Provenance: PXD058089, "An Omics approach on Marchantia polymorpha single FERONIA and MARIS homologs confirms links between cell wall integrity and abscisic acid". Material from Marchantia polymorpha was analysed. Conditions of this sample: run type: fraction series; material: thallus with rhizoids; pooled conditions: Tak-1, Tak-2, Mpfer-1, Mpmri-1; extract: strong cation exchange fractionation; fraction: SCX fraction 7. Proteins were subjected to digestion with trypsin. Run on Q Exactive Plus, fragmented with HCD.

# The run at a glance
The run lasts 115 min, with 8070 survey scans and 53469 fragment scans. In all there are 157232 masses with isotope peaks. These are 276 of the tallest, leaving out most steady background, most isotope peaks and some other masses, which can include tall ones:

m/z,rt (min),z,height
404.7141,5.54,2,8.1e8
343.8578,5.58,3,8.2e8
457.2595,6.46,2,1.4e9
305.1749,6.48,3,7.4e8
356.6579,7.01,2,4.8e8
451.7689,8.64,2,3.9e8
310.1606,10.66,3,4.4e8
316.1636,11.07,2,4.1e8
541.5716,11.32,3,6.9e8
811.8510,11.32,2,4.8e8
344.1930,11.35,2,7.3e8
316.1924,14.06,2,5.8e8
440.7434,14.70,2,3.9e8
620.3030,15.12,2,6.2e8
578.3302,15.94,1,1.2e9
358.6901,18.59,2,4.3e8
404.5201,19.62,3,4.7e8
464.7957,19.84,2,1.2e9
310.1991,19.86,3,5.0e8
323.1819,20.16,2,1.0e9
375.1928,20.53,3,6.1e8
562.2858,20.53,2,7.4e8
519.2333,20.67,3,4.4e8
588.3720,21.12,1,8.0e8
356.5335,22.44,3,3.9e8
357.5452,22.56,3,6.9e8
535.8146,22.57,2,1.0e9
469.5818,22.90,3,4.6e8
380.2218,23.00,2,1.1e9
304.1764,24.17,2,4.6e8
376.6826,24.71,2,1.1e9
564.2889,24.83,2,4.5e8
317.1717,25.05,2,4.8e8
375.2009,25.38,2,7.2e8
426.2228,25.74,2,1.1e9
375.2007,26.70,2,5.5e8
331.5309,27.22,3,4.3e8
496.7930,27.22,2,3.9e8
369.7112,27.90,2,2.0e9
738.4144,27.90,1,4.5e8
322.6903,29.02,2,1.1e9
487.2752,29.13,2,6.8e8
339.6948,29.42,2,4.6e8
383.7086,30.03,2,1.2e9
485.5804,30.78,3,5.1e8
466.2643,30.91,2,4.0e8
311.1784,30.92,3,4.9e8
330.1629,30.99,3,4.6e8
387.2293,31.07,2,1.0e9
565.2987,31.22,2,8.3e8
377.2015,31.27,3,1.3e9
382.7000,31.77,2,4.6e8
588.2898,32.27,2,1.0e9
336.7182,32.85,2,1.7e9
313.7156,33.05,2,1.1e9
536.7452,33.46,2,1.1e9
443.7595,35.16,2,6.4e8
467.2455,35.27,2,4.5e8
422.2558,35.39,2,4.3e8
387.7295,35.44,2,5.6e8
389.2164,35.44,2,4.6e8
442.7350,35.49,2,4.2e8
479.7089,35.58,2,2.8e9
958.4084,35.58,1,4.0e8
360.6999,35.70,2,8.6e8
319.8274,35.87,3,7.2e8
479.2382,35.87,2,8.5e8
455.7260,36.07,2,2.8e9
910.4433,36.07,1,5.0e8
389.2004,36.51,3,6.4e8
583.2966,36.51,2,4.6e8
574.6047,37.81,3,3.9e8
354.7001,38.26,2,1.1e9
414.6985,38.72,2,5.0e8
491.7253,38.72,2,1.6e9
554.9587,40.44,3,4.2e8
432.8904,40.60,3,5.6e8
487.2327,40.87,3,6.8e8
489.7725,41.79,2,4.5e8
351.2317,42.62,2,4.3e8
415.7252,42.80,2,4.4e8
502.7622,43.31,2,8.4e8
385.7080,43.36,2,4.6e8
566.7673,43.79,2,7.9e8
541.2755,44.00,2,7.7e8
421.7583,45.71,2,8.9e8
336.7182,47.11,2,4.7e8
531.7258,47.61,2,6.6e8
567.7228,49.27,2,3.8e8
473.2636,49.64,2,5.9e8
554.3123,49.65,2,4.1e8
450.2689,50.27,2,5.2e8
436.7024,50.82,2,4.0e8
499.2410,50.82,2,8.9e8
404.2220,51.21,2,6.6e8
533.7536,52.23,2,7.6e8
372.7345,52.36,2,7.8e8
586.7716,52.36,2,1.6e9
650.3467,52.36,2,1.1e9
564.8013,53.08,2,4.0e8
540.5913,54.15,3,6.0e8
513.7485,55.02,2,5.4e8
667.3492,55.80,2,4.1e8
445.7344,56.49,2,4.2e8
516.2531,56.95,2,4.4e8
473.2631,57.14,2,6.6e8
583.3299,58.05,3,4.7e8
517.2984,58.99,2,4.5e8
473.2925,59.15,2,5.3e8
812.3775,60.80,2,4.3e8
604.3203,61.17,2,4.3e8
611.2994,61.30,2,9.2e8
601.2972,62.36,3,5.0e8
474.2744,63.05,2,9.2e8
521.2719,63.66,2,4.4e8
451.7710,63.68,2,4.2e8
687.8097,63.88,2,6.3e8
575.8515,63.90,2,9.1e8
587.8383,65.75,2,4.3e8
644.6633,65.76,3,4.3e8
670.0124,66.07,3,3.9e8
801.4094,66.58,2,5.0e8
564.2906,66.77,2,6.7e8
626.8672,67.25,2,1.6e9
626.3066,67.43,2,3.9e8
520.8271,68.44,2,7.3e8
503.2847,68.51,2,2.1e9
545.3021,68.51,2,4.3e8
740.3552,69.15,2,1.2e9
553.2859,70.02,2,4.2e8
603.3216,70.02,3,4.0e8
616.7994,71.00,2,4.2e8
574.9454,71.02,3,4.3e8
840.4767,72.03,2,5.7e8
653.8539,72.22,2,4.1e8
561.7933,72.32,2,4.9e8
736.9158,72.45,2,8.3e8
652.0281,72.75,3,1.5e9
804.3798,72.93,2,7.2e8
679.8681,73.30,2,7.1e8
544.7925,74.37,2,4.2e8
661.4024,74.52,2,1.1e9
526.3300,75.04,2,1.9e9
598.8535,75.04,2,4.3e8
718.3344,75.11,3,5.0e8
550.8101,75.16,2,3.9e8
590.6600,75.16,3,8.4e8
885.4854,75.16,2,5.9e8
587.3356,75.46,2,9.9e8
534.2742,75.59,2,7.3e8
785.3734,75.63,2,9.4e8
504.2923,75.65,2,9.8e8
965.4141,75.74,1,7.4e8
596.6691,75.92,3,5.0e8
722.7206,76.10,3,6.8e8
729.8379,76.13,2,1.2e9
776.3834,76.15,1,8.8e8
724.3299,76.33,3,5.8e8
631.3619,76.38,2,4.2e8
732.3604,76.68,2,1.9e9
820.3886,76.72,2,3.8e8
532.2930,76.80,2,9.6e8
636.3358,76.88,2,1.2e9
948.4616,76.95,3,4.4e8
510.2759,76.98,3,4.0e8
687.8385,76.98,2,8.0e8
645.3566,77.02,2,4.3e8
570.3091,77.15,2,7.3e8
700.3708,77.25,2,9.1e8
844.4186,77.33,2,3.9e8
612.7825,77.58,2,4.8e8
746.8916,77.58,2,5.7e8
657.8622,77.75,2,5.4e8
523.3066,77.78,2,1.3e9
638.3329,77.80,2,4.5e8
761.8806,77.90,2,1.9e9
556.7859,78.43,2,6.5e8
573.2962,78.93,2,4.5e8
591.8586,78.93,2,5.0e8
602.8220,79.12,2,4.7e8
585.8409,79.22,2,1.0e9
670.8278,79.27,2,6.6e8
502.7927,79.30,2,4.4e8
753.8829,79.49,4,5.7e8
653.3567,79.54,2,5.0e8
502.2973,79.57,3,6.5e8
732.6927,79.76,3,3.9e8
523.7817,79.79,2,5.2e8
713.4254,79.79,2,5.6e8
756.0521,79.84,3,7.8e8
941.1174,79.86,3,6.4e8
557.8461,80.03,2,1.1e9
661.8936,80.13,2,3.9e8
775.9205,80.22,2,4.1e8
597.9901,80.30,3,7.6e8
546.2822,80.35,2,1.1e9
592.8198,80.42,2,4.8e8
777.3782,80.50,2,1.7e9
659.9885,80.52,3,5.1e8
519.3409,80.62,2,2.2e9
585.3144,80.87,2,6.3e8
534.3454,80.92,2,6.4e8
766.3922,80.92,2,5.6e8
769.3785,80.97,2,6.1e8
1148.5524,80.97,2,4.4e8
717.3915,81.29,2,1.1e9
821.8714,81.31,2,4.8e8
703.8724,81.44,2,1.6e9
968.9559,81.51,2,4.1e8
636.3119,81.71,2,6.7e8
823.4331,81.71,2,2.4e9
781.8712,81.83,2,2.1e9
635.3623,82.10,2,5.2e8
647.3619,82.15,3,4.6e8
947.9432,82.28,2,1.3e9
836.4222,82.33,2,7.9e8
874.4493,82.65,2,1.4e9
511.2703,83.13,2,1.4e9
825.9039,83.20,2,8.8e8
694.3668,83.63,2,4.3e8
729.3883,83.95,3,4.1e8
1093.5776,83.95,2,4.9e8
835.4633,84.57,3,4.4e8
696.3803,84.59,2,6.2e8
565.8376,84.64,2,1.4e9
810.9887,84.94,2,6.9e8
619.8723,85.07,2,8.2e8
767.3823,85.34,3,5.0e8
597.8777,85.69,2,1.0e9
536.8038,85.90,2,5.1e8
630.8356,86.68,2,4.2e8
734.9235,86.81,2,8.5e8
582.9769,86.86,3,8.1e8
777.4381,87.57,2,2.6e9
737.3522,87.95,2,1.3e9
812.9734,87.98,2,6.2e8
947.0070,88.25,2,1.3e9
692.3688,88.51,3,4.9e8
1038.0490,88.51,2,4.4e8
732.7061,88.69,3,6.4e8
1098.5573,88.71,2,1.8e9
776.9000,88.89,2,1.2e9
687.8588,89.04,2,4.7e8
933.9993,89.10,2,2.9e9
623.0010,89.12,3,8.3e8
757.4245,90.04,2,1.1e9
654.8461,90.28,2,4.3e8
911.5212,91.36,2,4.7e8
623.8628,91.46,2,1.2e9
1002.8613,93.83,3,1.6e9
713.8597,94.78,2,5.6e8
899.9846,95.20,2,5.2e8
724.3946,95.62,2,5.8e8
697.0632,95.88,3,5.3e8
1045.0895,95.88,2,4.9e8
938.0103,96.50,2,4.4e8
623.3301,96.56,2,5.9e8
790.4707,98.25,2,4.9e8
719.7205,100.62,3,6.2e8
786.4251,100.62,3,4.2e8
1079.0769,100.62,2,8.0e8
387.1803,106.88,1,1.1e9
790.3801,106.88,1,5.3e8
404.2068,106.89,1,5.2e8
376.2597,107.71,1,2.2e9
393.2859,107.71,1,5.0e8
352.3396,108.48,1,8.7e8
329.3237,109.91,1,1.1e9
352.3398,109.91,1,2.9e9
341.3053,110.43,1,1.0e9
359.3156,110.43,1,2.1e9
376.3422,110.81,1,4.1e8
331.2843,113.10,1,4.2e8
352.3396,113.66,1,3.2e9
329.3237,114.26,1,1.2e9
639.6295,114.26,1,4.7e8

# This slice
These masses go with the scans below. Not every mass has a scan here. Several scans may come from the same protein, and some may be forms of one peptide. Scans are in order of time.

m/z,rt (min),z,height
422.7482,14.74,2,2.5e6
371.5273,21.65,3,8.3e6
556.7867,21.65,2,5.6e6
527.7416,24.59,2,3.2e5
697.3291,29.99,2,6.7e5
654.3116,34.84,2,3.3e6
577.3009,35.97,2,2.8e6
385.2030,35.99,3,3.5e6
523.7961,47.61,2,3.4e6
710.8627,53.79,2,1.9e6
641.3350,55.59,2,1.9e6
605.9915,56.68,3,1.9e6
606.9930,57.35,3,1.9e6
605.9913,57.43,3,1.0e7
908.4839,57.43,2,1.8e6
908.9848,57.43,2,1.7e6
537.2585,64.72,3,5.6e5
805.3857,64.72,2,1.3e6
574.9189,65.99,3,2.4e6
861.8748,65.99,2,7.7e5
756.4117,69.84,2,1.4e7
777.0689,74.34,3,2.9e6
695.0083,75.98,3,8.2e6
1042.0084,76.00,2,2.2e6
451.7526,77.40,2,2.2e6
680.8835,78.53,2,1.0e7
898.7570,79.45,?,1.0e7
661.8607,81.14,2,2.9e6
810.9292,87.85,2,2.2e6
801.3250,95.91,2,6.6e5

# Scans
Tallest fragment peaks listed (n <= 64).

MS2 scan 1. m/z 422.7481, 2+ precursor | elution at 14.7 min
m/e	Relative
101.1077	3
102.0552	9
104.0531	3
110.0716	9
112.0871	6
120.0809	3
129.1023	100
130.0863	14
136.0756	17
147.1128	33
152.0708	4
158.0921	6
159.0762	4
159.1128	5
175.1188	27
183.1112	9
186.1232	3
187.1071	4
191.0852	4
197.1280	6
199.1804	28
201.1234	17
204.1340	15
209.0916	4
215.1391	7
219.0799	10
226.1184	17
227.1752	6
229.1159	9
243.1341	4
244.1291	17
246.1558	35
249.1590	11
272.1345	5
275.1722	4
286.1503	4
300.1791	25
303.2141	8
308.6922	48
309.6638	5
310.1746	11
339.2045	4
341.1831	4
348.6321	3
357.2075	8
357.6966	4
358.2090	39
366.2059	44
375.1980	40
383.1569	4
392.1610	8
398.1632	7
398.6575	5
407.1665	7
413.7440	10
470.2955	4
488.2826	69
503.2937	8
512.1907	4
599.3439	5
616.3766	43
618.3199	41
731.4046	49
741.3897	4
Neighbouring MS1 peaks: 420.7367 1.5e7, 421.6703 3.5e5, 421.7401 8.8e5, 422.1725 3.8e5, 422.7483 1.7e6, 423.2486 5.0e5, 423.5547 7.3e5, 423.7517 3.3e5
ID: LDKLEAR (99%)
From: asparagine--tRNA ligase (Mp_6g15140, A0AAF6BS79)
Assigned peaks:
- y1, 175.1188
- y2, 246.1558
- y3, 375.1980
- y4, 488.2826
- y5, 616.3766
- y5 2+, 308.6922
- y6, 731.4046
- y6 2+, 366.2059
- b2, 229.1159
- b4, 470.2955
- b5, 599.3439
- y1-NH3, 158.0921
- y6-NH3 2+, 357.6966
- b3-H2O, 339.2045
- a2, 201.1234
- precursor-H2O 2+, 413.7440
- int. LE-CO, 215.1391
- int. LE, 243.1341
- int. DK, 244.1291
- K immonium, 101.1077
- E immonium, 102.0552
- R-NH3 immonium, 112.0871

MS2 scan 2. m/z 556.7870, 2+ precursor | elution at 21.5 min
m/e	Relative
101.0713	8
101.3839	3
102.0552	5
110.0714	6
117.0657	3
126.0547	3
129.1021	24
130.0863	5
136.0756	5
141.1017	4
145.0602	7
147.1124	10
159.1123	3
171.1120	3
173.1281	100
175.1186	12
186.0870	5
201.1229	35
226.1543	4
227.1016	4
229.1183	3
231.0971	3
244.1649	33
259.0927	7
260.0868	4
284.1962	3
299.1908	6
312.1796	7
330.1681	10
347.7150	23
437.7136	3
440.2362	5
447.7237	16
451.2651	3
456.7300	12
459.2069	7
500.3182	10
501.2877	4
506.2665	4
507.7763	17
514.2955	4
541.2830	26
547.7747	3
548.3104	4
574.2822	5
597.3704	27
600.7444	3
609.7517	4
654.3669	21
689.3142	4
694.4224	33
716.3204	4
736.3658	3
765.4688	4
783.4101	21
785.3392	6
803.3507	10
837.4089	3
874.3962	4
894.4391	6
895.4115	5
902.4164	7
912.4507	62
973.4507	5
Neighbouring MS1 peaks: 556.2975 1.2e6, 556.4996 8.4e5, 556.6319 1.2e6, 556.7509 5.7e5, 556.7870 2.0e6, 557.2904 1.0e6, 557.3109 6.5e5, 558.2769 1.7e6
ID: TVEEITQHR (99%)
From: NADH dehydrogenase [ubiquinone] 1 alpha subcomplex subunit 5 (AXG93_2024s1100, A0A176VJ67)
Assigned peaks:
- y1, 175.1186
- y2, 312.1796
- y3, 440.2362
- y4, 541.2830
- y5, 654.3669
- y6, 783.4101
- y7, 912.4507
- y7 2+, 456.7300
- y8 2+, 506.2665
- b2, 201.1229
- b3, 330.1681
- b4, 459.2069
- y7-H2O, 894.4391
- y7-H2O 2+, 447.7237
- a2, 173.1281
- int. VE, 229.1183
- int. EE-CO, 231.0971
- int. EE, 259.0927
- Q immonium, 101.0713
- E immonium, 102.0552
- H immonium, 110.0714

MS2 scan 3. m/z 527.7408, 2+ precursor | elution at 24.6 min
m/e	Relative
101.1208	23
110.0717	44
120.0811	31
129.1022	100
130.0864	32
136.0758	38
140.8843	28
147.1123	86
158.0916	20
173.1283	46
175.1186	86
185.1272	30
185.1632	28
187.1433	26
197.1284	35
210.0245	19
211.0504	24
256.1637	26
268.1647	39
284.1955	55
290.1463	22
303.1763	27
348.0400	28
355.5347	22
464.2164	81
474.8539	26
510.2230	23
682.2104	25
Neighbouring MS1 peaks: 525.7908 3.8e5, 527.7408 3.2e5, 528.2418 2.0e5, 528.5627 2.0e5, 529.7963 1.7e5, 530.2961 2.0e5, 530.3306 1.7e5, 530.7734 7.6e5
ID: no reliable match

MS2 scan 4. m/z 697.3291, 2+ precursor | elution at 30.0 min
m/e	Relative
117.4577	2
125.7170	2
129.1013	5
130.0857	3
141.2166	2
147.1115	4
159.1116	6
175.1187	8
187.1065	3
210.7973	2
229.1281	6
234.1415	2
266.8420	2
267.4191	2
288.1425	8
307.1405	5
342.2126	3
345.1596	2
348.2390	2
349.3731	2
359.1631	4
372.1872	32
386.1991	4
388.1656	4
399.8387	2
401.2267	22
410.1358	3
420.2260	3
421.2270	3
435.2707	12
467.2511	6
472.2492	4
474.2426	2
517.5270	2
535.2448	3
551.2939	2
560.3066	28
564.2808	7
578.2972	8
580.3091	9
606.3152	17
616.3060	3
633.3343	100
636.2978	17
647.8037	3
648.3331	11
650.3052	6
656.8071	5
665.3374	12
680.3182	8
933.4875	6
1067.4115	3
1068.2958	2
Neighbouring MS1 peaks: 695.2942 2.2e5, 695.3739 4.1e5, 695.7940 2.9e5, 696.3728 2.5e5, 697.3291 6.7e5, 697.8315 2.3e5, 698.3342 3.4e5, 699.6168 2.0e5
ID: unknown

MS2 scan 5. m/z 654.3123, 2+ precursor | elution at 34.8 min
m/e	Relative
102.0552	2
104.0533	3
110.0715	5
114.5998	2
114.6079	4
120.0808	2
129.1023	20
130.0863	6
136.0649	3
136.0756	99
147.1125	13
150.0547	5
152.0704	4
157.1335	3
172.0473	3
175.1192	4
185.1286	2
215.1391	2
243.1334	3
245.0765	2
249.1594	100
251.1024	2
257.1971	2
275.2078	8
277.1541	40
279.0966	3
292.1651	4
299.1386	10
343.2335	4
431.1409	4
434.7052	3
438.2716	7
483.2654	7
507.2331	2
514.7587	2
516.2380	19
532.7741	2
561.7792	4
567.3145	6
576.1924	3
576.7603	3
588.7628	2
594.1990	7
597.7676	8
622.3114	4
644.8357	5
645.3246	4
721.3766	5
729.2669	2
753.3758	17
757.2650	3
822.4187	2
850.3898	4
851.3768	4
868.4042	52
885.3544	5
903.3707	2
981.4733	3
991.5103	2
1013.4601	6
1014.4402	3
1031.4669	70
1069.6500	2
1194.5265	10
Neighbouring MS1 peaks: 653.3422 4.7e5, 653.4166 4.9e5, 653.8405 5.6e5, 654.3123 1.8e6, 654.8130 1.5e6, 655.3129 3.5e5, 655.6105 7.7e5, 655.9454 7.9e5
ID: no peptide assigned

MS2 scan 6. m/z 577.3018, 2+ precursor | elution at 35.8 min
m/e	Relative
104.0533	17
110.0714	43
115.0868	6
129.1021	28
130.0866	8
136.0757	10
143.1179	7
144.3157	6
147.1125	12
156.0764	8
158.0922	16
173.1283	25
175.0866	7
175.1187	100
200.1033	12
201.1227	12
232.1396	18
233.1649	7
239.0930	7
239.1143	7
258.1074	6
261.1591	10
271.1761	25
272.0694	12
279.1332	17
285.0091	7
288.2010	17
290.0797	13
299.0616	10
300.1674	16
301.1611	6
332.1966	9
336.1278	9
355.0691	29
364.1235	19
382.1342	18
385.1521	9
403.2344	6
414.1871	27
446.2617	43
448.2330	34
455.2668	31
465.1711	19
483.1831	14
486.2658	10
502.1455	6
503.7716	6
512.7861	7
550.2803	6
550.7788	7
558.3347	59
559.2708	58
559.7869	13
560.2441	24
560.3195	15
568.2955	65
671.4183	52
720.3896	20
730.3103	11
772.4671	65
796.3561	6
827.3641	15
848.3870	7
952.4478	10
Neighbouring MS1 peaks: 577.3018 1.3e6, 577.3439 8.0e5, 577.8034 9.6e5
ID: EDHTIGNVIR (99%)
From: DNA-directed RNA polymerase RBP11-like dimerisation domain-containing protein (AXG93_1847s1250, A0A176VFI8)
Assigned peaks:
- y1, 175.1187
- y2, 288.2010
- y5, 558.3347
- y6, 671.4183
- y7, 772.4671
- y8 2+, 455.2668
- b3, 382.1342
- b4, 483.1831
- y1-NH3, 158.0922
- y2-NH3, 271.1761
- y8-H2O 2+, 446.2617
- y9-H2O 2+, 503.7716
- b3-H2O, 364.1235
- b4-H2O, 465.1711
- b8-H2O, 848.3870
- precursor-H2O 2+, 568.2955
- int. HT, 239.1143
- H immonium, 110.0714

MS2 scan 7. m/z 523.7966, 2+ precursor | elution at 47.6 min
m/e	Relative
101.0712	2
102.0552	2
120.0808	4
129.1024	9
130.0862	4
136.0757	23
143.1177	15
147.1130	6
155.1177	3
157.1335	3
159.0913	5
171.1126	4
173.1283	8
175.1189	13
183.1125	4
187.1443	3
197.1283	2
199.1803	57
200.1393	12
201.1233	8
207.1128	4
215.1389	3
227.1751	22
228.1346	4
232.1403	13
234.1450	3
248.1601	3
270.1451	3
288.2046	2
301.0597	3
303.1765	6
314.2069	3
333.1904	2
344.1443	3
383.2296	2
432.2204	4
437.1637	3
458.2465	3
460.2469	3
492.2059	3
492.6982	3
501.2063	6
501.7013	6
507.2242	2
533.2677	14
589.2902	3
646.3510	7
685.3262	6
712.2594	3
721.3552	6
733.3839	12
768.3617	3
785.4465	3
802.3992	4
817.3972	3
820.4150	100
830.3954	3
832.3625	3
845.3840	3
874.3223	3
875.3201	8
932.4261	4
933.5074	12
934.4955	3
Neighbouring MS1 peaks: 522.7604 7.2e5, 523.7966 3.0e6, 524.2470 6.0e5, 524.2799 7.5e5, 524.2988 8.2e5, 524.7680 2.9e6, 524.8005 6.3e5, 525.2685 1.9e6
ID: ILSSLTEGAR (99%)
From: Phospholipid/glycerol acyltransferase domain-containing protein (Mp_3g20640, A0AAF6B2Z8)
Assigned peaks:
- y1, 175.1189
- y3, 303.1765
- y4, 432.2204
- y5, 533.2677
- y6, 646.3510
- y7, 733.3839
- y8, 820.4150
- y9, 933.5074
- b2, 227.1751
- b3, 314.2069
- y8-H2O, 802.3992
- y9-H2O 2+, 458.2465
- b4-H2O, 383.2296
- a2, 199.1803
- int. LS-CO, 173.1283
- int. LS-H2O, 183.1125
- int. LT-CO, 187.1443
- int. LT-H2O, 197.1283
- int. LS, 201.1233
- int. LT, 215.1389
- E immonium, 102.0552

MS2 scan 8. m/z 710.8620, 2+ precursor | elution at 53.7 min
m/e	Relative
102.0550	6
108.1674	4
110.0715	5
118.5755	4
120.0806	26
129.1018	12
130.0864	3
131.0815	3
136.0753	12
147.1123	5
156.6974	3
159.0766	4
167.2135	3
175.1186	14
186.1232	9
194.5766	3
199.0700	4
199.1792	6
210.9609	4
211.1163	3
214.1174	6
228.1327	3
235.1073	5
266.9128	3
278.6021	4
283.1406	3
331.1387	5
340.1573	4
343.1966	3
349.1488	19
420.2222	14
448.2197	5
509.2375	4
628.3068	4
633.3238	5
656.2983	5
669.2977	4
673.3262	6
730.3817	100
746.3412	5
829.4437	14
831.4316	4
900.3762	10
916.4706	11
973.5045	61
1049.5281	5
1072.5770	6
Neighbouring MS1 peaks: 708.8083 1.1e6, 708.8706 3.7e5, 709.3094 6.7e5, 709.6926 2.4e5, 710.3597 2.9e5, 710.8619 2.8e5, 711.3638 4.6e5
ID: FSNVGSVPSGGISGR (99%)
From: Autophagy-related protein 13 N-terminal domain-containing protein (AXG93_3016s1330, A0A176WC37)
Assigned peaks:
- y1, 175.1186
- y7, 633.3238
- y8, 730.3817
- y9, 829.4437
- y10, 916.4706
- y11, 973.5045
- y12, 1072.5770
- b2, 235.1073
- b3, 349.1488
- b4, 448.2197
- b3-H2O, 331.1387
- b7-H2O, 673.3262
- a4, 420.2222
- int. NV-CO, 186.1232
- int. NV, 214.1174
- int. GGI, 228.1327
- int. VGSV, 343.1966
- F immonium, 120.0806

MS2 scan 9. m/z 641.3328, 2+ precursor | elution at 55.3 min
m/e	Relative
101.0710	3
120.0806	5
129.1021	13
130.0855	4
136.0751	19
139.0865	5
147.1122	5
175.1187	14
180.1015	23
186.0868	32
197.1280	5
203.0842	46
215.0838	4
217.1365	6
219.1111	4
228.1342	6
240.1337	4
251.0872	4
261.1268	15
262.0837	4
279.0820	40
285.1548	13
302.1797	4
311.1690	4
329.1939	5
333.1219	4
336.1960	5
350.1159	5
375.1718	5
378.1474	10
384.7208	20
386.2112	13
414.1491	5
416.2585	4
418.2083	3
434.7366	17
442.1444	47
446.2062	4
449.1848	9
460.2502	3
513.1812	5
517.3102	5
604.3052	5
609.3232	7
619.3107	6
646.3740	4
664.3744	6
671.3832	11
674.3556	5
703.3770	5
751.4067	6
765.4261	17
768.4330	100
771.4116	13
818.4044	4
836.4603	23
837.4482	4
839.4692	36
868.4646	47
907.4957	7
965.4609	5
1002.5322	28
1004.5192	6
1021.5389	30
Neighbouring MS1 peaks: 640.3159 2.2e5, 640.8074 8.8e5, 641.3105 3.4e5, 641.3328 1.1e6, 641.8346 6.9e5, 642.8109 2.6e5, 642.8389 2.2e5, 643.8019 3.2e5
ID: IM(ox)NAATFTIQR (99%)
From: DNA-directed RNA polymerase RBP11-like dimerisation domain-containing protein (AXG93_1847s1250, A0A176VFI8)
Assigned peaks:
- y1, 175.1187
- y3, 416.2585
- y4, 517.3102
- y5, 664.3744
- y6, 765.4261
- y7, 836.4603
- y8, 907.4957
- y9, 1021.5389
- b2, 261.1268
- b3, 375.1718
- b4, 446.2062
- y5-H2O, 646.3740
- y9-NH3, 1004.5192
- b2-CH4SO, 197.1280
- b3-CH4SO, 311.1690
- a4, 418.2083
- Q immonium, 101.0710
- F immonium, 120.0806
Likely interfering peptide: ANVQPPPFTPGR, 2+, precursor 640.84. Ions: b2 186.0868, b3 285.1548, y3 329.1939, y7 771.4116, y8 868.4646

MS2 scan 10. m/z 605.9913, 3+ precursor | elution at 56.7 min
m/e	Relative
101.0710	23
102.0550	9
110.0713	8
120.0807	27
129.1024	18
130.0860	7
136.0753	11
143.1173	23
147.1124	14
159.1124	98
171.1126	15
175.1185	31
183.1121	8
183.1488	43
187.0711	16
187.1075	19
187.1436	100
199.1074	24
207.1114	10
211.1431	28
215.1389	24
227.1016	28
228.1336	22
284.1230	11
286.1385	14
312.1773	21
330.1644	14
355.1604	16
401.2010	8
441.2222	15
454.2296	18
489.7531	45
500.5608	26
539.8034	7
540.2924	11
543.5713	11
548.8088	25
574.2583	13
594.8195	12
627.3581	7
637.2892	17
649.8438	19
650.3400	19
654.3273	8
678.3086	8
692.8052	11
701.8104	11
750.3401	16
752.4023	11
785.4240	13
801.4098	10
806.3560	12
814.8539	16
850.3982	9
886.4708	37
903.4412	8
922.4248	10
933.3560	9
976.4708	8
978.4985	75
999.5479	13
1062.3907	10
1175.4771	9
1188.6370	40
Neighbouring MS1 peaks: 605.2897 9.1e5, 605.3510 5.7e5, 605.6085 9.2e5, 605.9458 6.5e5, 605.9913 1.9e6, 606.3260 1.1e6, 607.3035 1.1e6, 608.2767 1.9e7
ID: TLDAVQPIPESAQYRK (99%)
From: NADH dehydrogenase [ubiquinone] 1 alpha subcomplex subunit 5 (AXG93_2024s1100, A0A176VJ67)
Assigned peaks:
- y1, 147.1124
- y6, 752.4023
- y7 2+, 441.2222
- y8, 978.4985
- y8 2+, 489.7531
- y10, 1188.6370
- y10 2+, 594.8195
- y14 2+, 801.4098
- b2, 215.1389
- b3, 330.1644
- b4, 401.2010
- y1-H2O, 129.1024
- y1-NH3, 130.0860
- y11-H2O 2+, 649.8438
- y11-NH3 2+, 650.3400
- a2, 187.1436
- int. DAV, 286.1385
- Q immonium, 101.0710
- E immonium, 102.0550
- Y immonium, 136.0753

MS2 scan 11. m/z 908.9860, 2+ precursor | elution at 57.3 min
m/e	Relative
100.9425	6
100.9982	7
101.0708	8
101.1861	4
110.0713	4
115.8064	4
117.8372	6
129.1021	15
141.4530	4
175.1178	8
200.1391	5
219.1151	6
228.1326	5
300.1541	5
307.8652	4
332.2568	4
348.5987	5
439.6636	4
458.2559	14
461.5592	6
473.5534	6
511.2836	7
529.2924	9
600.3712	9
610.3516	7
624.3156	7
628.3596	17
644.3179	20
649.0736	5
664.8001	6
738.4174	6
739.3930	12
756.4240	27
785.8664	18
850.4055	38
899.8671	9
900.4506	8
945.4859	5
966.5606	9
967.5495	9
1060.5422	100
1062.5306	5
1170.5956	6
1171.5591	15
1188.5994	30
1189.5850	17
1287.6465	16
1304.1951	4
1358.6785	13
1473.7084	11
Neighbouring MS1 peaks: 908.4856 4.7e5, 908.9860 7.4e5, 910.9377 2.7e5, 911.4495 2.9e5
ID: KTLDAVQPIPESAQYR with an M+1 precursor (99%)
From: NADH dehydrogenase [ubiquinone] 1 alpha subcomplex subunit 5 (AXG93_2024s1100, A0A176VJ67)
Assigned peaks:
- y1, 175.1178
- y5, 624.3156
- y7, 850.4055
- y9, 1060.5422
- y10, 1188.5994
- y11, 1287.6465
- y13, 1473.7084
- b4, 458.2559
- b5, 529.2924
- b6, 628.3596
- b7, 756.4240
- b9, 966.5606
- y8-H2O, 945.4859
- y10-H2O, 1170.5956
- y10-NH3, 1171.5591
- b5-H2O, 511.2836
- b6-H2O, 610.3516
- b7-H2O, 738.4174
- b7-NH3, 739.3930
- a6, 600.3712
- int. VQ-CO, 200.1391
- int. VQ, 228.1326
- int. LDA, 300.1541
- Q immonium, 101.0708

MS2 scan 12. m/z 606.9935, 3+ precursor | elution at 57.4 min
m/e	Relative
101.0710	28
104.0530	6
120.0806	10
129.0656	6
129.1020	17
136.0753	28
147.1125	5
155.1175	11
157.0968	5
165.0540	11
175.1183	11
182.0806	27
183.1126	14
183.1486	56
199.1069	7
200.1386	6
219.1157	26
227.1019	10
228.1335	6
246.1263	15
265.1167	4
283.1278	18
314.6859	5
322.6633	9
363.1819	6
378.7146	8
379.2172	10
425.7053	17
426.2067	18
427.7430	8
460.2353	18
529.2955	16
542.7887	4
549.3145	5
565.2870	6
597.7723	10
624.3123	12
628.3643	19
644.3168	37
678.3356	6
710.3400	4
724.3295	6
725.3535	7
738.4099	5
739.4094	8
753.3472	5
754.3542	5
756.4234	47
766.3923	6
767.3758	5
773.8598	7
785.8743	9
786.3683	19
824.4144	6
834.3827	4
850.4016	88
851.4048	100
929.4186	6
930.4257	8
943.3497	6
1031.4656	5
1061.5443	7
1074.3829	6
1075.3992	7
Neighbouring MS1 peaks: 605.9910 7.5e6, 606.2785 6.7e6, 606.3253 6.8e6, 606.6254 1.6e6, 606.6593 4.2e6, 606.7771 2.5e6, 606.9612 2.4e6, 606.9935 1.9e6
ID: KTLDAVQPIPESAQYR with an M+3 precursor (90%)
From: NADH dehydrogenase [ubiquinone] 1 alpha subcomplex subunit 5 (AXG93_2024s1100, A0A176VJ67)
Assigned peaks:
- y1, 175.1183
- y5, 624.3123
- y6, 753.3472
- y7, 850.4016
- y7 2+, 425.7053
- b5, 529.2955
- b6, 628.3643
- b6 2+, 314.6859
- b7, 756.4234
- b7 2+, 378.7146
- b7-H2O, 738.4099
- Q immonium, 101.0710
- Y immonium, 136.0753
- b7 2+ isotope, 379.2172
- y7 2+ isotope, 426.2067
- b7-H2O isotope, 739.4094
- y6 isotope, 754.3542
- y7 isotope, 851.4048

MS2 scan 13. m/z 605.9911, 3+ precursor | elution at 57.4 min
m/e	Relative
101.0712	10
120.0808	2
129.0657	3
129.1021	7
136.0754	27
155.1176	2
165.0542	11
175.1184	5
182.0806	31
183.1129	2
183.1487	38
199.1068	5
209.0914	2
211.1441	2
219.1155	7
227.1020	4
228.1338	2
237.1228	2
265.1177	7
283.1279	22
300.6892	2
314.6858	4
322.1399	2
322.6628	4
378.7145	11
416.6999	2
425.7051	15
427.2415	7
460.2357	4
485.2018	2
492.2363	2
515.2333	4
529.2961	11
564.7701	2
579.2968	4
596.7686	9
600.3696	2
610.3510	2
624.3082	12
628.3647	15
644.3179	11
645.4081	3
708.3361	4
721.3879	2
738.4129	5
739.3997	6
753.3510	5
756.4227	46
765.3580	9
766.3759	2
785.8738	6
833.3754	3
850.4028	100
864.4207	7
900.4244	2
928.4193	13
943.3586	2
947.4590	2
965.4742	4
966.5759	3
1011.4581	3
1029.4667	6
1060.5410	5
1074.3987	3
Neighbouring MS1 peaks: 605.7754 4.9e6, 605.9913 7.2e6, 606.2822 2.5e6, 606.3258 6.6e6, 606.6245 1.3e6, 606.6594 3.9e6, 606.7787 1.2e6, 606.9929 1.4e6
ID: KTLDAVQPIPESAQYR (99%)
From: NADH dehydrogenase [ubiquinone] 1 alpha subcomplex subunit 5 (AXG93_2024s1100, A0A176VJ67)
Assigned peaks:
- y1, 175.1184
- y5, 624.3082
- y6, 753.3510
- y7, 850.4028
- y7 2+, 425.7051
- y9, 1060.5410
- b5, 529.2961
- b6, 628.3647
- b6 2+, 314.6858
- b7, 756.4227
- b7 2+, 378.7145
- b8 2+, 427.2415
- y7-NH3, 833.3754
- y7-H2O 2+, 416.6999
- b6-H2O, 610.3510
- b7-H2O, 738.4129
- b7-NH3, 739.3997
- a6, 600.3696
- int. PI-CO, 183.1487
- int. PE-CO, 199.1068
- int. PE-H2O, 209.0914
- int. PI, 211.1441
- int. PE, 227.1020
- int. VQ, 228.1338
- Q immonium, 101.0712
- Y immonium, 136.0754
Likely interfering peptide: KGM(ox)FVEGYTY, 2+, precursor 605.78. Ions: y1 182.0806, y2 283.1279, b5 579.2968, b6 708.3361, b7 765.3580, b8 928.4193, b9 1029.4667

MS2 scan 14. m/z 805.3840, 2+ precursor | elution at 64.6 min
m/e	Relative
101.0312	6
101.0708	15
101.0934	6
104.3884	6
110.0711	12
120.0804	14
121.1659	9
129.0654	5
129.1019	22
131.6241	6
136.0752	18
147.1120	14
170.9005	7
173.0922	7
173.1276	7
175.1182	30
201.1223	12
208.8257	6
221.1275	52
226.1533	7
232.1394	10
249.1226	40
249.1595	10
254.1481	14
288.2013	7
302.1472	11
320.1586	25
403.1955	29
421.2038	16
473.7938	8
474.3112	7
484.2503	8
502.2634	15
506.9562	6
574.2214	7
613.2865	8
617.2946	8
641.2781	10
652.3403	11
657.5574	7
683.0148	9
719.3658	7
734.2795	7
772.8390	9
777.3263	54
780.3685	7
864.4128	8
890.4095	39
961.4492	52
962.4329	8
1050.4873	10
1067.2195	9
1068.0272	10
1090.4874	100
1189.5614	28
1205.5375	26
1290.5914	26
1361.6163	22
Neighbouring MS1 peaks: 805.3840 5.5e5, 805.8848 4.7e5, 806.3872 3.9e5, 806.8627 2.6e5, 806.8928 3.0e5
ID: TFATVEAIC(cam)EQQGR (99%)
From: Trafficking protein particle complex subunit 12 (Mp_7g18580, A0AAF6C155)
Assigned peaks:
- y1, 175.1182
- y2, 232.1394
- y5, 617.2946
- y6, 777.3263
- y7, 890.4095
- y8, 961.4492
- y9, 1090.4874
- y10, 1189.5614
- y11, 1290.5914
- b2, 249.1226
- b3, 320.1586
- b4, 421.2038
- b3-H2O, 302.1472
- b4-H2O, 403.1955
- b5-H2O, 502.2634
- a2, 221.1275
- int. AT, 173.0922
- int. TV-CO, 173.1276
- int. TV, 201.1223
- Q immonium, 101.0708
- F immonium, 120.0804

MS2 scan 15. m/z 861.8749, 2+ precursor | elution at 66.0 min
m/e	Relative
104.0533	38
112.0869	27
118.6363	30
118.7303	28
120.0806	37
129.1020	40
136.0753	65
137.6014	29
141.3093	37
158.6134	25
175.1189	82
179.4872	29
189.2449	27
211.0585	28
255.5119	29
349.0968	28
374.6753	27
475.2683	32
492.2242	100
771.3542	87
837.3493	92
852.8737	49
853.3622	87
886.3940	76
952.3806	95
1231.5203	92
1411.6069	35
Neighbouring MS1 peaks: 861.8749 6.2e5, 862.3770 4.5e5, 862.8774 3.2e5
ID: REEAVADDVMDEMGR (90%)
From: Phospholipid/glycerol acyltransferase domain-containing protein (Mp_3g20640, A0AAF6B2Z8)
Assigned peaks:
- y1, 175.1189
- y4, 492.2242
- y7, 837.3493
- y8, 952.3806
- b7, 771.3542
- b8, 886.3940
- b11, 1231.5203
- precursor-H2O 2+, 852.8737
- precursor-NH3 2+, 853.3622
- M immonium, 104.0533
- R-NH3 immonium, 112.0869

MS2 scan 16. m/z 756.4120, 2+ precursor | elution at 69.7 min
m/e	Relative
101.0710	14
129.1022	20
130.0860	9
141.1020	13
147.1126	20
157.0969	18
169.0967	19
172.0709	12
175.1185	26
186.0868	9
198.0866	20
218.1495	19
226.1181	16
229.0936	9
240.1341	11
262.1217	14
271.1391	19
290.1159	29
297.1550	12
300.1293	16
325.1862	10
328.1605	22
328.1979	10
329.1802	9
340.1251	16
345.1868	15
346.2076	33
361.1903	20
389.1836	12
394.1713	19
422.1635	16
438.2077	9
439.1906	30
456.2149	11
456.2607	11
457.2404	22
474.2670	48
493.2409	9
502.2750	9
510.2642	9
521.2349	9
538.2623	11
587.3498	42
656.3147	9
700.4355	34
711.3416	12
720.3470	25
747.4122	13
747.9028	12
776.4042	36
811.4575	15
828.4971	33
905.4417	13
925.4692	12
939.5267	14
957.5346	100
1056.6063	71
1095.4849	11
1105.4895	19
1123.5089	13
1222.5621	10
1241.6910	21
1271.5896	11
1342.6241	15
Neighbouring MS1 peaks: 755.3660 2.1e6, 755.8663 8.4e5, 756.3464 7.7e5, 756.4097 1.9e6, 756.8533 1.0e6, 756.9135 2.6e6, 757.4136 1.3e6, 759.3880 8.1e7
ID: VGNGQVEQLIQQAK (99%)
From: NADH dehydrogenase [ubiquinone] 1 alpha subcomplex subunit 5 (AXG93_2024s1100, A0A176VJ67)
Assigned peaks:
- y1, 147.1126
- y2, 218.1495
- y3, 346.2076
- y4, 474.2670
- y5, 587.3498
- y6, 700.4355
- y7, 828.4971
- y8, 957.5346
- y9, 1056.6063
- y11, 1241.6910
- b2, 157.0969
- b3, 271.1391
- b4, 328.1605
- b5, 456.2149
- b9, 925.4692
- y1-NH3, 130.0860
- y3-H2O, 328.1979
- y3-NH3, 329.1802
- y4-NH3, 457.2404
- y7-NH3, 811.4575
- y8-H2O, 939.5267
- b5-H2O, 438.2077
- b5-NH3, 439.1906
- b6-NH3, 538.2623
- a2, 129.1022
- precursor-H2O 2+, 747.4122
- precursor-NH3 2+, 747.9028
- int. GN, 172.0709
- int. GQ, 186.0868
- int. GNG, 229.0936
- int. NGQ, 300.1293
- Q immonium, 101.0710

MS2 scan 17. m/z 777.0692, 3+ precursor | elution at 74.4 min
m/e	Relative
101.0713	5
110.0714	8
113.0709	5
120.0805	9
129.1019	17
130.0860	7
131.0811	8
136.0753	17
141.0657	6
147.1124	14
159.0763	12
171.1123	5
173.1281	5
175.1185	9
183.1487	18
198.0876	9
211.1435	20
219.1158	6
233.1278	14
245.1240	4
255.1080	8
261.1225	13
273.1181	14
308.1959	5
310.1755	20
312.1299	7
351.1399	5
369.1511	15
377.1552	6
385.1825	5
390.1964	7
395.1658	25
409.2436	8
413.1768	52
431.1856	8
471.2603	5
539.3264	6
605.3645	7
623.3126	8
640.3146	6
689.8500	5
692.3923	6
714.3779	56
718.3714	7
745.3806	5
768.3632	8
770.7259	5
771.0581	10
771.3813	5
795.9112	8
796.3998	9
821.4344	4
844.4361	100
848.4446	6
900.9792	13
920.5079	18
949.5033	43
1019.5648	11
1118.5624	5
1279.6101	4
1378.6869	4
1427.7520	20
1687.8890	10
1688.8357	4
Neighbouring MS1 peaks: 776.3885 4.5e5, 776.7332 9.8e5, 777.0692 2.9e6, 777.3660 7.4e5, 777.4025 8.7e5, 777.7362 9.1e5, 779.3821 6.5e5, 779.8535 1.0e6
ID: GTGGGTPLPYPSSHVVESPVVYK with an M+1 precursor (99%)
From: Autophagy-related protein 13 N-terminal domain-containing protein (AXG93_3016s1330, A0A176WC37)
Assigned peaks:
- y1, 147.1124
- y2, 310.1755
- y3, 409.2436
- y5, 605.3645
- y6, 692.3923
- y7, 821.4344
- y8, 920.5079
- y9, 1019.5648
- y13, 1427.7520
- y13 2+, 714.3779
- y14 2+, 795.9112
- y15 2+, 844.4361
- y16 2+, 900.9792
- y17 2+, 949.5033
- b2, 159.0763
- b4, 273.1181
- b6, 431.1856
- y1-H2O, 129.1019
- y1-NH3, 130.0860
- b2-H2O, 141.0657
- b3-H2O, 198.0876
- b4-H2O, 255.1080
- b5-H2O, 312.1299
- b6-H2O, 413.1768
- b8-H2O, 623.3126
- b16-H2O 2+, 745.3806
- a2, 131.0811
- a4, 245.1240
- precursor-H2O 3+, 770.7259
- precursor-NH3 3+, 771.0581
- int. PL-CO, 183.1487
- int. PL, 211.1435
- int. PY-CO, 233.1278
- int. PY, 261.1225
- int. PLP, 308.1959
- int. PLPY, 471.2603
- H immonium, 110.0714
- Y immonium, 136.0753

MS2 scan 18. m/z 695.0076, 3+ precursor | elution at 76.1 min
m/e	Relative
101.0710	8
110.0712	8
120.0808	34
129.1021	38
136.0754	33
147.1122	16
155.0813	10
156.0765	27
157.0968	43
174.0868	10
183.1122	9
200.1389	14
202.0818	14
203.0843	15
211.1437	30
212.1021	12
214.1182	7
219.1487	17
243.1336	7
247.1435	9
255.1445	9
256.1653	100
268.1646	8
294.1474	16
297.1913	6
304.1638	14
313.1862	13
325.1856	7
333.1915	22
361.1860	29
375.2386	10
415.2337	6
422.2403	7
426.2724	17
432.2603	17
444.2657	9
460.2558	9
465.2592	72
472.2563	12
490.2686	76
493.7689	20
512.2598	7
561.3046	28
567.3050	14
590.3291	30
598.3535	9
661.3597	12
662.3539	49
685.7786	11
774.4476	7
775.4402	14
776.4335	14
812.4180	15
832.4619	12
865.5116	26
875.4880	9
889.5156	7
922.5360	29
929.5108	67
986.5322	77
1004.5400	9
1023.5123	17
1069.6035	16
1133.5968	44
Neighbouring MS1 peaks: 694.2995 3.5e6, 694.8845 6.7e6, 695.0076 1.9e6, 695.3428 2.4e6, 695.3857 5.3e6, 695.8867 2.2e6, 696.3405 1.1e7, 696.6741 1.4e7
ID: NSSGDGDKSQFALSVPAFQK (90%)
From: asparagine--tRNA ligase (Mp_6g15140, A0AAF6BS79)
Assigned peaks:
- y1, 147.1122
- y3, 422.2403
- y4 2+, 247.1435
- y5, 590.3291
- y7, 776.4335
- y8, 889.5156
- b2, 202.0818
- y1-H2O, 129.1021
- a2, 174.0868
- Q immonium, 101.0710
- F immonium, 120.0808

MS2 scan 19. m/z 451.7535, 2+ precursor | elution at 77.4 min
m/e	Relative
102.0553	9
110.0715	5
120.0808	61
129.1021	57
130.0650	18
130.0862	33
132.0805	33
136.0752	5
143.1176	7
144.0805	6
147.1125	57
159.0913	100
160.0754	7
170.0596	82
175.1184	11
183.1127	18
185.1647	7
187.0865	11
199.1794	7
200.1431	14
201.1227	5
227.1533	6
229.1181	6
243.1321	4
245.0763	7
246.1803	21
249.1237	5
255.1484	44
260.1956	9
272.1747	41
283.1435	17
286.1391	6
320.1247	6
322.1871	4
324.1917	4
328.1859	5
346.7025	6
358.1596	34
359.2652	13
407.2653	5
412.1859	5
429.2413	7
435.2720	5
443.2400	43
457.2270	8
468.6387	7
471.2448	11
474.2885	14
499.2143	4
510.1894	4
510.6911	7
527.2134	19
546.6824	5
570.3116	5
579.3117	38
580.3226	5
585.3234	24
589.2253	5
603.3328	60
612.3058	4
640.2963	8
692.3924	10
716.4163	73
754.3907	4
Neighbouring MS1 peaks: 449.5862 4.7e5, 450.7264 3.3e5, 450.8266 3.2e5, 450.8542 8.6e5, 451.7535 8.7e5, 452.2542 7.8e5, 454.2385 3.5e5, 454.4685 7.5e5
ID: WLEDLVK (99%)
From: Trafficking protein particle complex subunit 12 (Mp_7g18580, A0AAF6C155)
Assigned peaks:
- y1, 147.1125
- y2, 246.1803
- y3, 359.2652
- y4, 474.2885
- y5, 603.3328
- y6, 716.4163
- y1-H2O, 129.1021
- y1-NH3, 130.0862
- y5-H2O, 585.3234
- a2, 272.1747
- precursor-NH3 2+, 443.2400
- int. DL-CO, 201.1227
- int. DL, 229.1181
- int. LE, 243.1321
- int. ED, 245.0763
- int. DLV, 328.1859
- int. LED, 358.1596
- int. EDLV, 457.2270
- int. LEDL, 471.2448
- E immonium, 102.0553
- W immonium, 159.0913

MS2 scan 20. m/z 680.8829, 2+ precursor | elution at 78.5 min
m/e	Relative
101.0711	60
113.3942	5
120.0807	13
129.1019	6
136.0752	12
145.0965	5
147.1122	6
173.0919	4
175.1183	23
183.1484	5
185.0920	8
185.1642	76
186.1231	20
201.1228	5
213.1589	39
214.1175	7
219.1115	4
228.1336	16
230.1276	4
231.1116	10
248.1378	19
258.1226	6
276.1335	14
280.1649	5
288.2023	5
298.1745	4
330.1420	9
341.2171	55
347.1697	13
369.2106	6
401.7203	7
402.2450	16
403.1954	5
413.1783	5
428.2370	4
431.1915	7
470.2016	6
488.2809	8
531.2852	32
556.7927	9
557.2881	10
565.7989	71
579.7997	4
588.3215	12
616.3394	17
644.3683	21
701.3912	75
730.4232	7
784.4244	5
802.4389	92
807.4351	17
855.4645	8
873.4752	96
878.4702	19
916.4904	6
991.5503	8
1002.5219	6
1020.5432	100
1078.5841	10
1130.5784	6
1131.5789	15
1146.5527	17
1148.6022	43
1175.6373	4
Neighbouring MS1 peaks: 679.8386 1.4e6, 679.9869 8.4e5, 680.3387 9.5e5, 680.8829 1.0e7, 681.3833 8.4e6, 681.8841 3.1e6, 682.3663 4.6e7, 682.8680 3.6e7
ID: LVQFATGIENIR (99%)
From: asparagine--tRNA ligase (Mp_6g15140, A0AAF6BS79)
Assigned peaks:
- y1, 175.1183
- y2, 288.2023
- y3, 402.2450
- y4, 531.2852
- y5, 644.3683
- y6, 701.3912
- y7, 802.4389
- y7 2+, 401.7203
- y8, 873.4752
- y9, 1020.5432
- y10, 1148.6022
- b2, 213.1589
- b3, 341.2171
- b4, 488.2809
- y7-H2O, 784.4244
- y8-H2O, 855.4645
- y8-H2O 2+, 428.2370
- y10-NH3, 1131.5789
- y10-H2O 2+, 565.7989
- a2, 185.1642
- int. AT-CO, 145.0965
- int. AT, 173.0919
- int. FA, 219.1115
- int. VQ, 228.1336
- int. QF-CO, 248.1378
- int. QF, 276.1335
- int. QFA, 347.1697
- Q immonium, 101.0711
- F immonium, 120.0807

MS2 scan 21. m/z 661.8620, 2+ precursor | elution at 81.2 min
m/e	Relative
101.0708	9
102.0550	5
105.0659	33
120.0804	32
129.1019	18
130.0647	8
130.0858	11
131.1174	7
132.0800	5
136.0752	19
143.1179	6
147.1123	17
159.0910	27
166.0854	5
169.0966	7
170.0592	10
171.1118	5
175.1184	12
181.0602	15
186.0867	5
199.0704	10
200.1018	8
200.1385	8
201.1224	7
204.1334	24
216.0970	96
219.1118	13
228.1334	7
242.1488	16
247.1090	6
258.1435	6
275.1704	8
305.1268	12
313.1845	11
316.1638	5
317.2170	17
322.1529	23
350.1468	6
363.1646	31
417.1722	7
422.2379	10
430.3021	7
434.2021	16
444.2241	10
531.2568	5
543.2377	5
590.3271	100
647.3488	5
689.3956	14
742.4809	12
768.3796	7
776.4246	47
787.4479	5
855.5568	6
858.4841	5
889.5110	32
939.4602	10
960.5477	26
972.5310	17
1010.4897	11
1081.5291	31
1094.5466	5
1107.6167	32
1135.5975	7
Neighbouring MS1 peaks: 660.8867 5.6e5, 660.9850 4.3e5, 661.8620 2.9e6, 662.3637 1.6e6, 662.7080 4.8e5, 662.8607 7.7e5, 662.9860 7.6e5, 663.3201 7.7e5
Relative to scan 18, this peptide measures about 760.29 Da lighter. Shared peaks include scan 18's y1, y3, y5, y7 and y8.
ID: SQFALSVPAFQK (99%)
From: asparagine--tRNA ligase (Mp_6g15140, A0AAF6BS79)
Assigned peaks:
- y1, 147.1123
- y2, 275.1704
- y3, 422.2379
- y5, 590.3271
- y6, 689.3956
- y7, 776.4246
- y8, 889.5110
- y9, 960.5477
- y10, 1107.6167
- b2, 216.0970
- b3, 363.1646
- b4, 434.2021
- y1-H2O, 129.1019
- y1-NH3, 130.0858
- y2-NH3, 258.1435
- b2-NH3, 199.0704
- b4-NH3, 417.1722
- int. PA, 169.0966
- int. LS, 201.1224
- int. FA, 219.1118
- int. PAF, 316.1638
- int. PAFQ, 444.2241
- Q immonium, 101.0708
- F immonium, 120.0804

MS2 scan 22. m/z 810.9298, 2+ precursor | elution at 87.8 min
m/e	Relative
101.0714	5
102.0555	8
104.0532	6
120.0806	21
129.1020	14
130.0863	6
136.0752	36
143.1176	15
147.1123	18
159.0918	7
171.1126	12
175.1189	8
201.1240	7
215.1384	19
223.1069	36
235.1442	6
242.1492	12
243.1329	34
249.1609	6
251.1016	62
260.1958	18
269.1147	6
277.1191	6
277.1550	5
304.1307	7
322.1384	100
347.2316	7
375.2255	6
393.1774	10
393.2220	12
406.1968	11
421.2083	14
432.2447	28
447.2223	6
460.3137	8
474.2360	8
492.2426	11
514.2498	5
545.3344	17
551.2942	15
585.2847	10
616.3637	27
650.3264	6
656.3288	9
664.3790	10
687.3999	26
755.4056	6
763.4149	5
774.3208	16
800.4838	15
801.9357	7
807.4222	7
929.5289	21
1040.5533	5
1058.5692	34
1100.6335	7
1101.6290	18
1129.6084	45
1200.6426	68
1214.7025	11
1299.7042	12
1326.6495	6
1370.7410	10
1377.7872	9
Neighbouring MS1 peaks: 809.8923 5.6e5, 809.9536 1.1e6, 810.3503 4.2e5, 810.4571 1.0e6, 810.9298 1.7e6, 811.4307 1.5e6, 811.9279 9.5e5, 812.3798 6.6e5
ID: SYAVAAEELAAIGDLK (99%)
From: Trafficking protein particle complex subunit 12 (Mp_7g18580, A0AAF6C155)
Assigned peaks:
- y1, 147.1123
- y2, 260.1958
- y3, 375.2255
- y4, 432.2447
- y6, 616.3637
- y7, 687.3999
- y8, 800.4838
- y9, 929.5289
- y10, 1058.5692
- y11, 1129.6084
- y12, 1200.6426
- y13, 1299.7042
- y14, 1370.7410
- b2, 251.1016
- b3, 322.1384
- b4, 421.2083
- b5, 492.2426
- y1-H2O, 129.1020
- y1-NH3, 130.0863
- y10-H2O, 1040.5533
- b3-H2O, 304.1307
- b5-H2O, 474.2360
- a2, 223.1069
- int. AV-CO, 143.1176
- int. AV, 171.1126
- int. EL-CO, 215.1384
- int. AVA, 242.1492
- int. EL, 243.1329
- E immonium, 102.0555
- Y immonium, 136.0752

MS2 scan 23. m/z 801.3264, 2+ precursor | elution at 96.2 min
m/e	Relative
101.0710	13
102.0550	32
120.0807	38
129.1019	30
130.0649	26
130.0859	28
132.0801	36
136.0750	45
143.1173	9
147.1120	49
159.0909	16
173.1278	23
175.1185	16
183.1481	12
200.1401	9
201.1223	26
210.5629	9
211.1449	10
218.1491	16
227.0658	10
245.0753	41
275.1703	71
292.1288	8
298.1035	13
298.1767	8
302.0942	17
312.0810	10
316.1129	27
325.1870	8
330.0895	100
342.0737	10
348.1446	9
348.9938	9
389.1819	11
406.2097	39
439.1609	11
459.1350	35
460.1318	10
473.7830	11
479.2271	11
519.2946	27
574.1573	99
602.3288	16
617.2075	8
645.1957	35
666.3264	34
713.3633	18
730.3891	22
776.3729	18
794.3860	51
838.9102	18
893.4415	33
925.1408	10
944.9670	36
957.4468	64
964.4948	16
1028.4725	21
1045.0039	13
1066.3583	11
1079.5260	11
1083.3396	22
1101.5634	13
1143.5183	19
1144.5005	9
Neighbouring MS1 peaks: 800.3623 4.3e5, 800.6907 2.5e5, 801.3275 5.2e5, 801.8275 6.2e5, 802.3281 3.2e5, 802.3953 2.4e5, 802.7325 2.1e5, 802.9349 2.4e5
ID: not identified

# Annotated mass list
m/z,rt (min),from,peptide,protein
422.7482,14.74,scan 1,LDKLEAR,asparagine--tRNA ligase (A0AAF6BS79)
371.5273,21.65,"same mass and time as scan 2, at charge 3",TVEEITQHR,NADH dehydrogenase [ubiquinone] 1 alpha subcomplex subunit 5 (A0A176VJ67)
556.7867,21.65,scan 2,TVEEITQHR,NADH dehydrogenase [ubiquinone] 1 alpha subcomplex subunit 5 (A0A176VJ67)
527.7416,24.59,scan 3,unknown,-
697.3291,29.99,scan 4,unknown,-
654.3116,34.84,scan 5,unknown,-
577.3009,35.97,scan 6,EDHTIGNVIR,DNA-directed RNA polymerase RBP11-like dimerisation domain-containing protein (A0A176VFI8)
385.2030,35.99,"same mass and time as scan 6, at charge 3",EDHTIGNVIR,DNA-directed RNA polymerase RBP11-like dimerisation domain-containing protein (A0A176VFI8)
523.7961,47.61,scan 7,ILSSLTEGAR,Phospholipid/glycerol acyltransferase domain-containing protein (A0AAF6B2Z8)
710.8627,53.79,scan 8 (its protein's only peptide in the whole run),FSNVGSVPSGGISGR,Autophagy-related protein 13 N-terminal domain-containing protein (A0A176WC37) (rests on one peptide)
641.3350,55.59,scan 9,IM(ox)NAATFTIQR,DNA-directed RNA polymerase RBP11-like dimerisation domain-containing protein (A0A176VFI8)
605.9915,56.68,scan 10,TLDAVQPIPESAQYRK,NADH dehydrogenase [ubiquinone] 1 alpha subcomplex subunit 5 (A0A176VJ67)
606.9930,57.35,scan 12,KTLDAVQPIPESAQYR with an M+3 precursor,NADH dehydrogenase [ubiquinone] 1 alpha subcomplex subunit 5 (A0A176VJ67)
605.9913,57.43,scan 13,KTLDAVQPIPESAQYR,NADH dehydrogenase [ubiquinone] 1 alpha subcomplex subunit 5 (A0A176VJ67)
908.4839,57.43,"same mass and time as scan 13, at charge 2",KTLDAVQPIPESAQYR,NADH dehydrogenase [ubiquinone] 1 alpha subcomplex subunit 5 (A0A176VJ67)
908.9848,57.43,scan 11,KTLDAVQPIPESAQYR with an M+1 precursor,NADH dehydrogenase [ubiquinone] 1 alpha subcomplex subunit 5 (A0A176VJ67)
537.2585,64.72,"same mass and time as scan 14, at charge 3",TFATVEAIC(cam)EQQGR,Trafficking protein particle complex subunit 12 (A0AAF6C155)
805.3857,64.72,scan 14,TFATVEAIC(cam)EQQGR,Trafficking protein particle complex subunit 12 (A0AAF6C155)
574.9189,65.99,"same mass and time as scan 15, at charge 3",REEAVADDVMDEMGR,Phospholipid/glycerol acyltransferase domain-containing protein (A0AAF6B2Z8)
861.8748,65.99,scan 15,REEAVADDVMDEMGR,Phospholipid/glycerol acyltransferase domain-containing protein (A0AAF6B2Z8)
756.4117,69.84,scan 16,VGNGQVEQLIQQAK,NADH dehydrogenase [ubiquinone] 1 alpha subcomplex subunit 5 (A0A176VJ67)
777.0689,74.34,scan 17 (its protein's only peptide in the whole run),GTGGGTPLPYPSSHVVESPVVYK with an M+1 precursor,Autophagy-related protein 13 N-terminal domain-containing protein (A0A176WC37) (rests on one peptide)
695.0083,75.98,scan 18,NSSGDGDKSQFALSVPAFQK,asparagine--tRNA ligase (A0AAF6BS79)
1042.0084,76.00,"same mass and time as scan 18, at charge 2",NSSGDGDKSQFALSVPAFQK,asparagine--tRNA ligase (A0AAF6BS79)
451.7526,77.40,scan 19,WLEDLVK,Trafficking protein particle complex subunit 12 (A0AAF6C155)
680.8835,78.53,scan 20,LVQFATGIENIR,asparagine--tRNA ligase (A0AAF6BS79)
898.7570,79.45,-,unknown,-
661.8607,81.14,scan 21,SQFALSVPAFQK,asparagine--tRNA ligase (A0AAF6BS79)
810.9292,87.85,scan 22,SYAVAAEELAAIGDLK,Trafficking protein particle complex subunit 12 (A0AAF6C155)
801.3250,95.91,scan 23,unknown,-

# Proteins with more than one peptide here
- Scans 1, 18, 20 and 21: 4 peptides of asparagine--tRNA ligase (Mp_6g15140, A0AAF6BS79). These scans cover residues 139-158, 570-576 and 611-622 of its 636 residues.
- Scans 2, 10, 11, 12, 13 and 16: 4 peptides of NADH dehydrogenase [ubiquinone] 1 alpha subcomplex subunit 5 (AXG93_2024s1100, A0A176VJ67). These scans cover residues 39-64 and 81-94 of its 134 residues.
- Scans 6 and 9: 2 peptides of DNA-directed RNA polymerase RBP11-like dimerisation domain-containing protein (AXG93_1847s1250, A0A176VFI8). These scans cover residues 27-47 of its 117 residues.
- Scans 7 and 15: 2 peptides of Phospholipid/glycerol acyltransferase domain-containing protein (Mp_3g20640, A0AAF6B2Z8). These scans cover residues 353-362 and 424-438 of its 737 residues.
- Scans 8 and 17: 2 peptides of Autophagy-related protein 13 N-terminal domain-containing protein (AXG93_3016s1330, A0A176WC37). These scans cover residues 197-219 and 330-344 of its 784 residues.
- Scans 14, 19 and 22: 3 peptides of Trafficking protein particle complex subunit 12 (Mp_7g18580, A0AAF6C155). These scans cover residues 236-251, 437-443 and 471-484 of its 606 residues.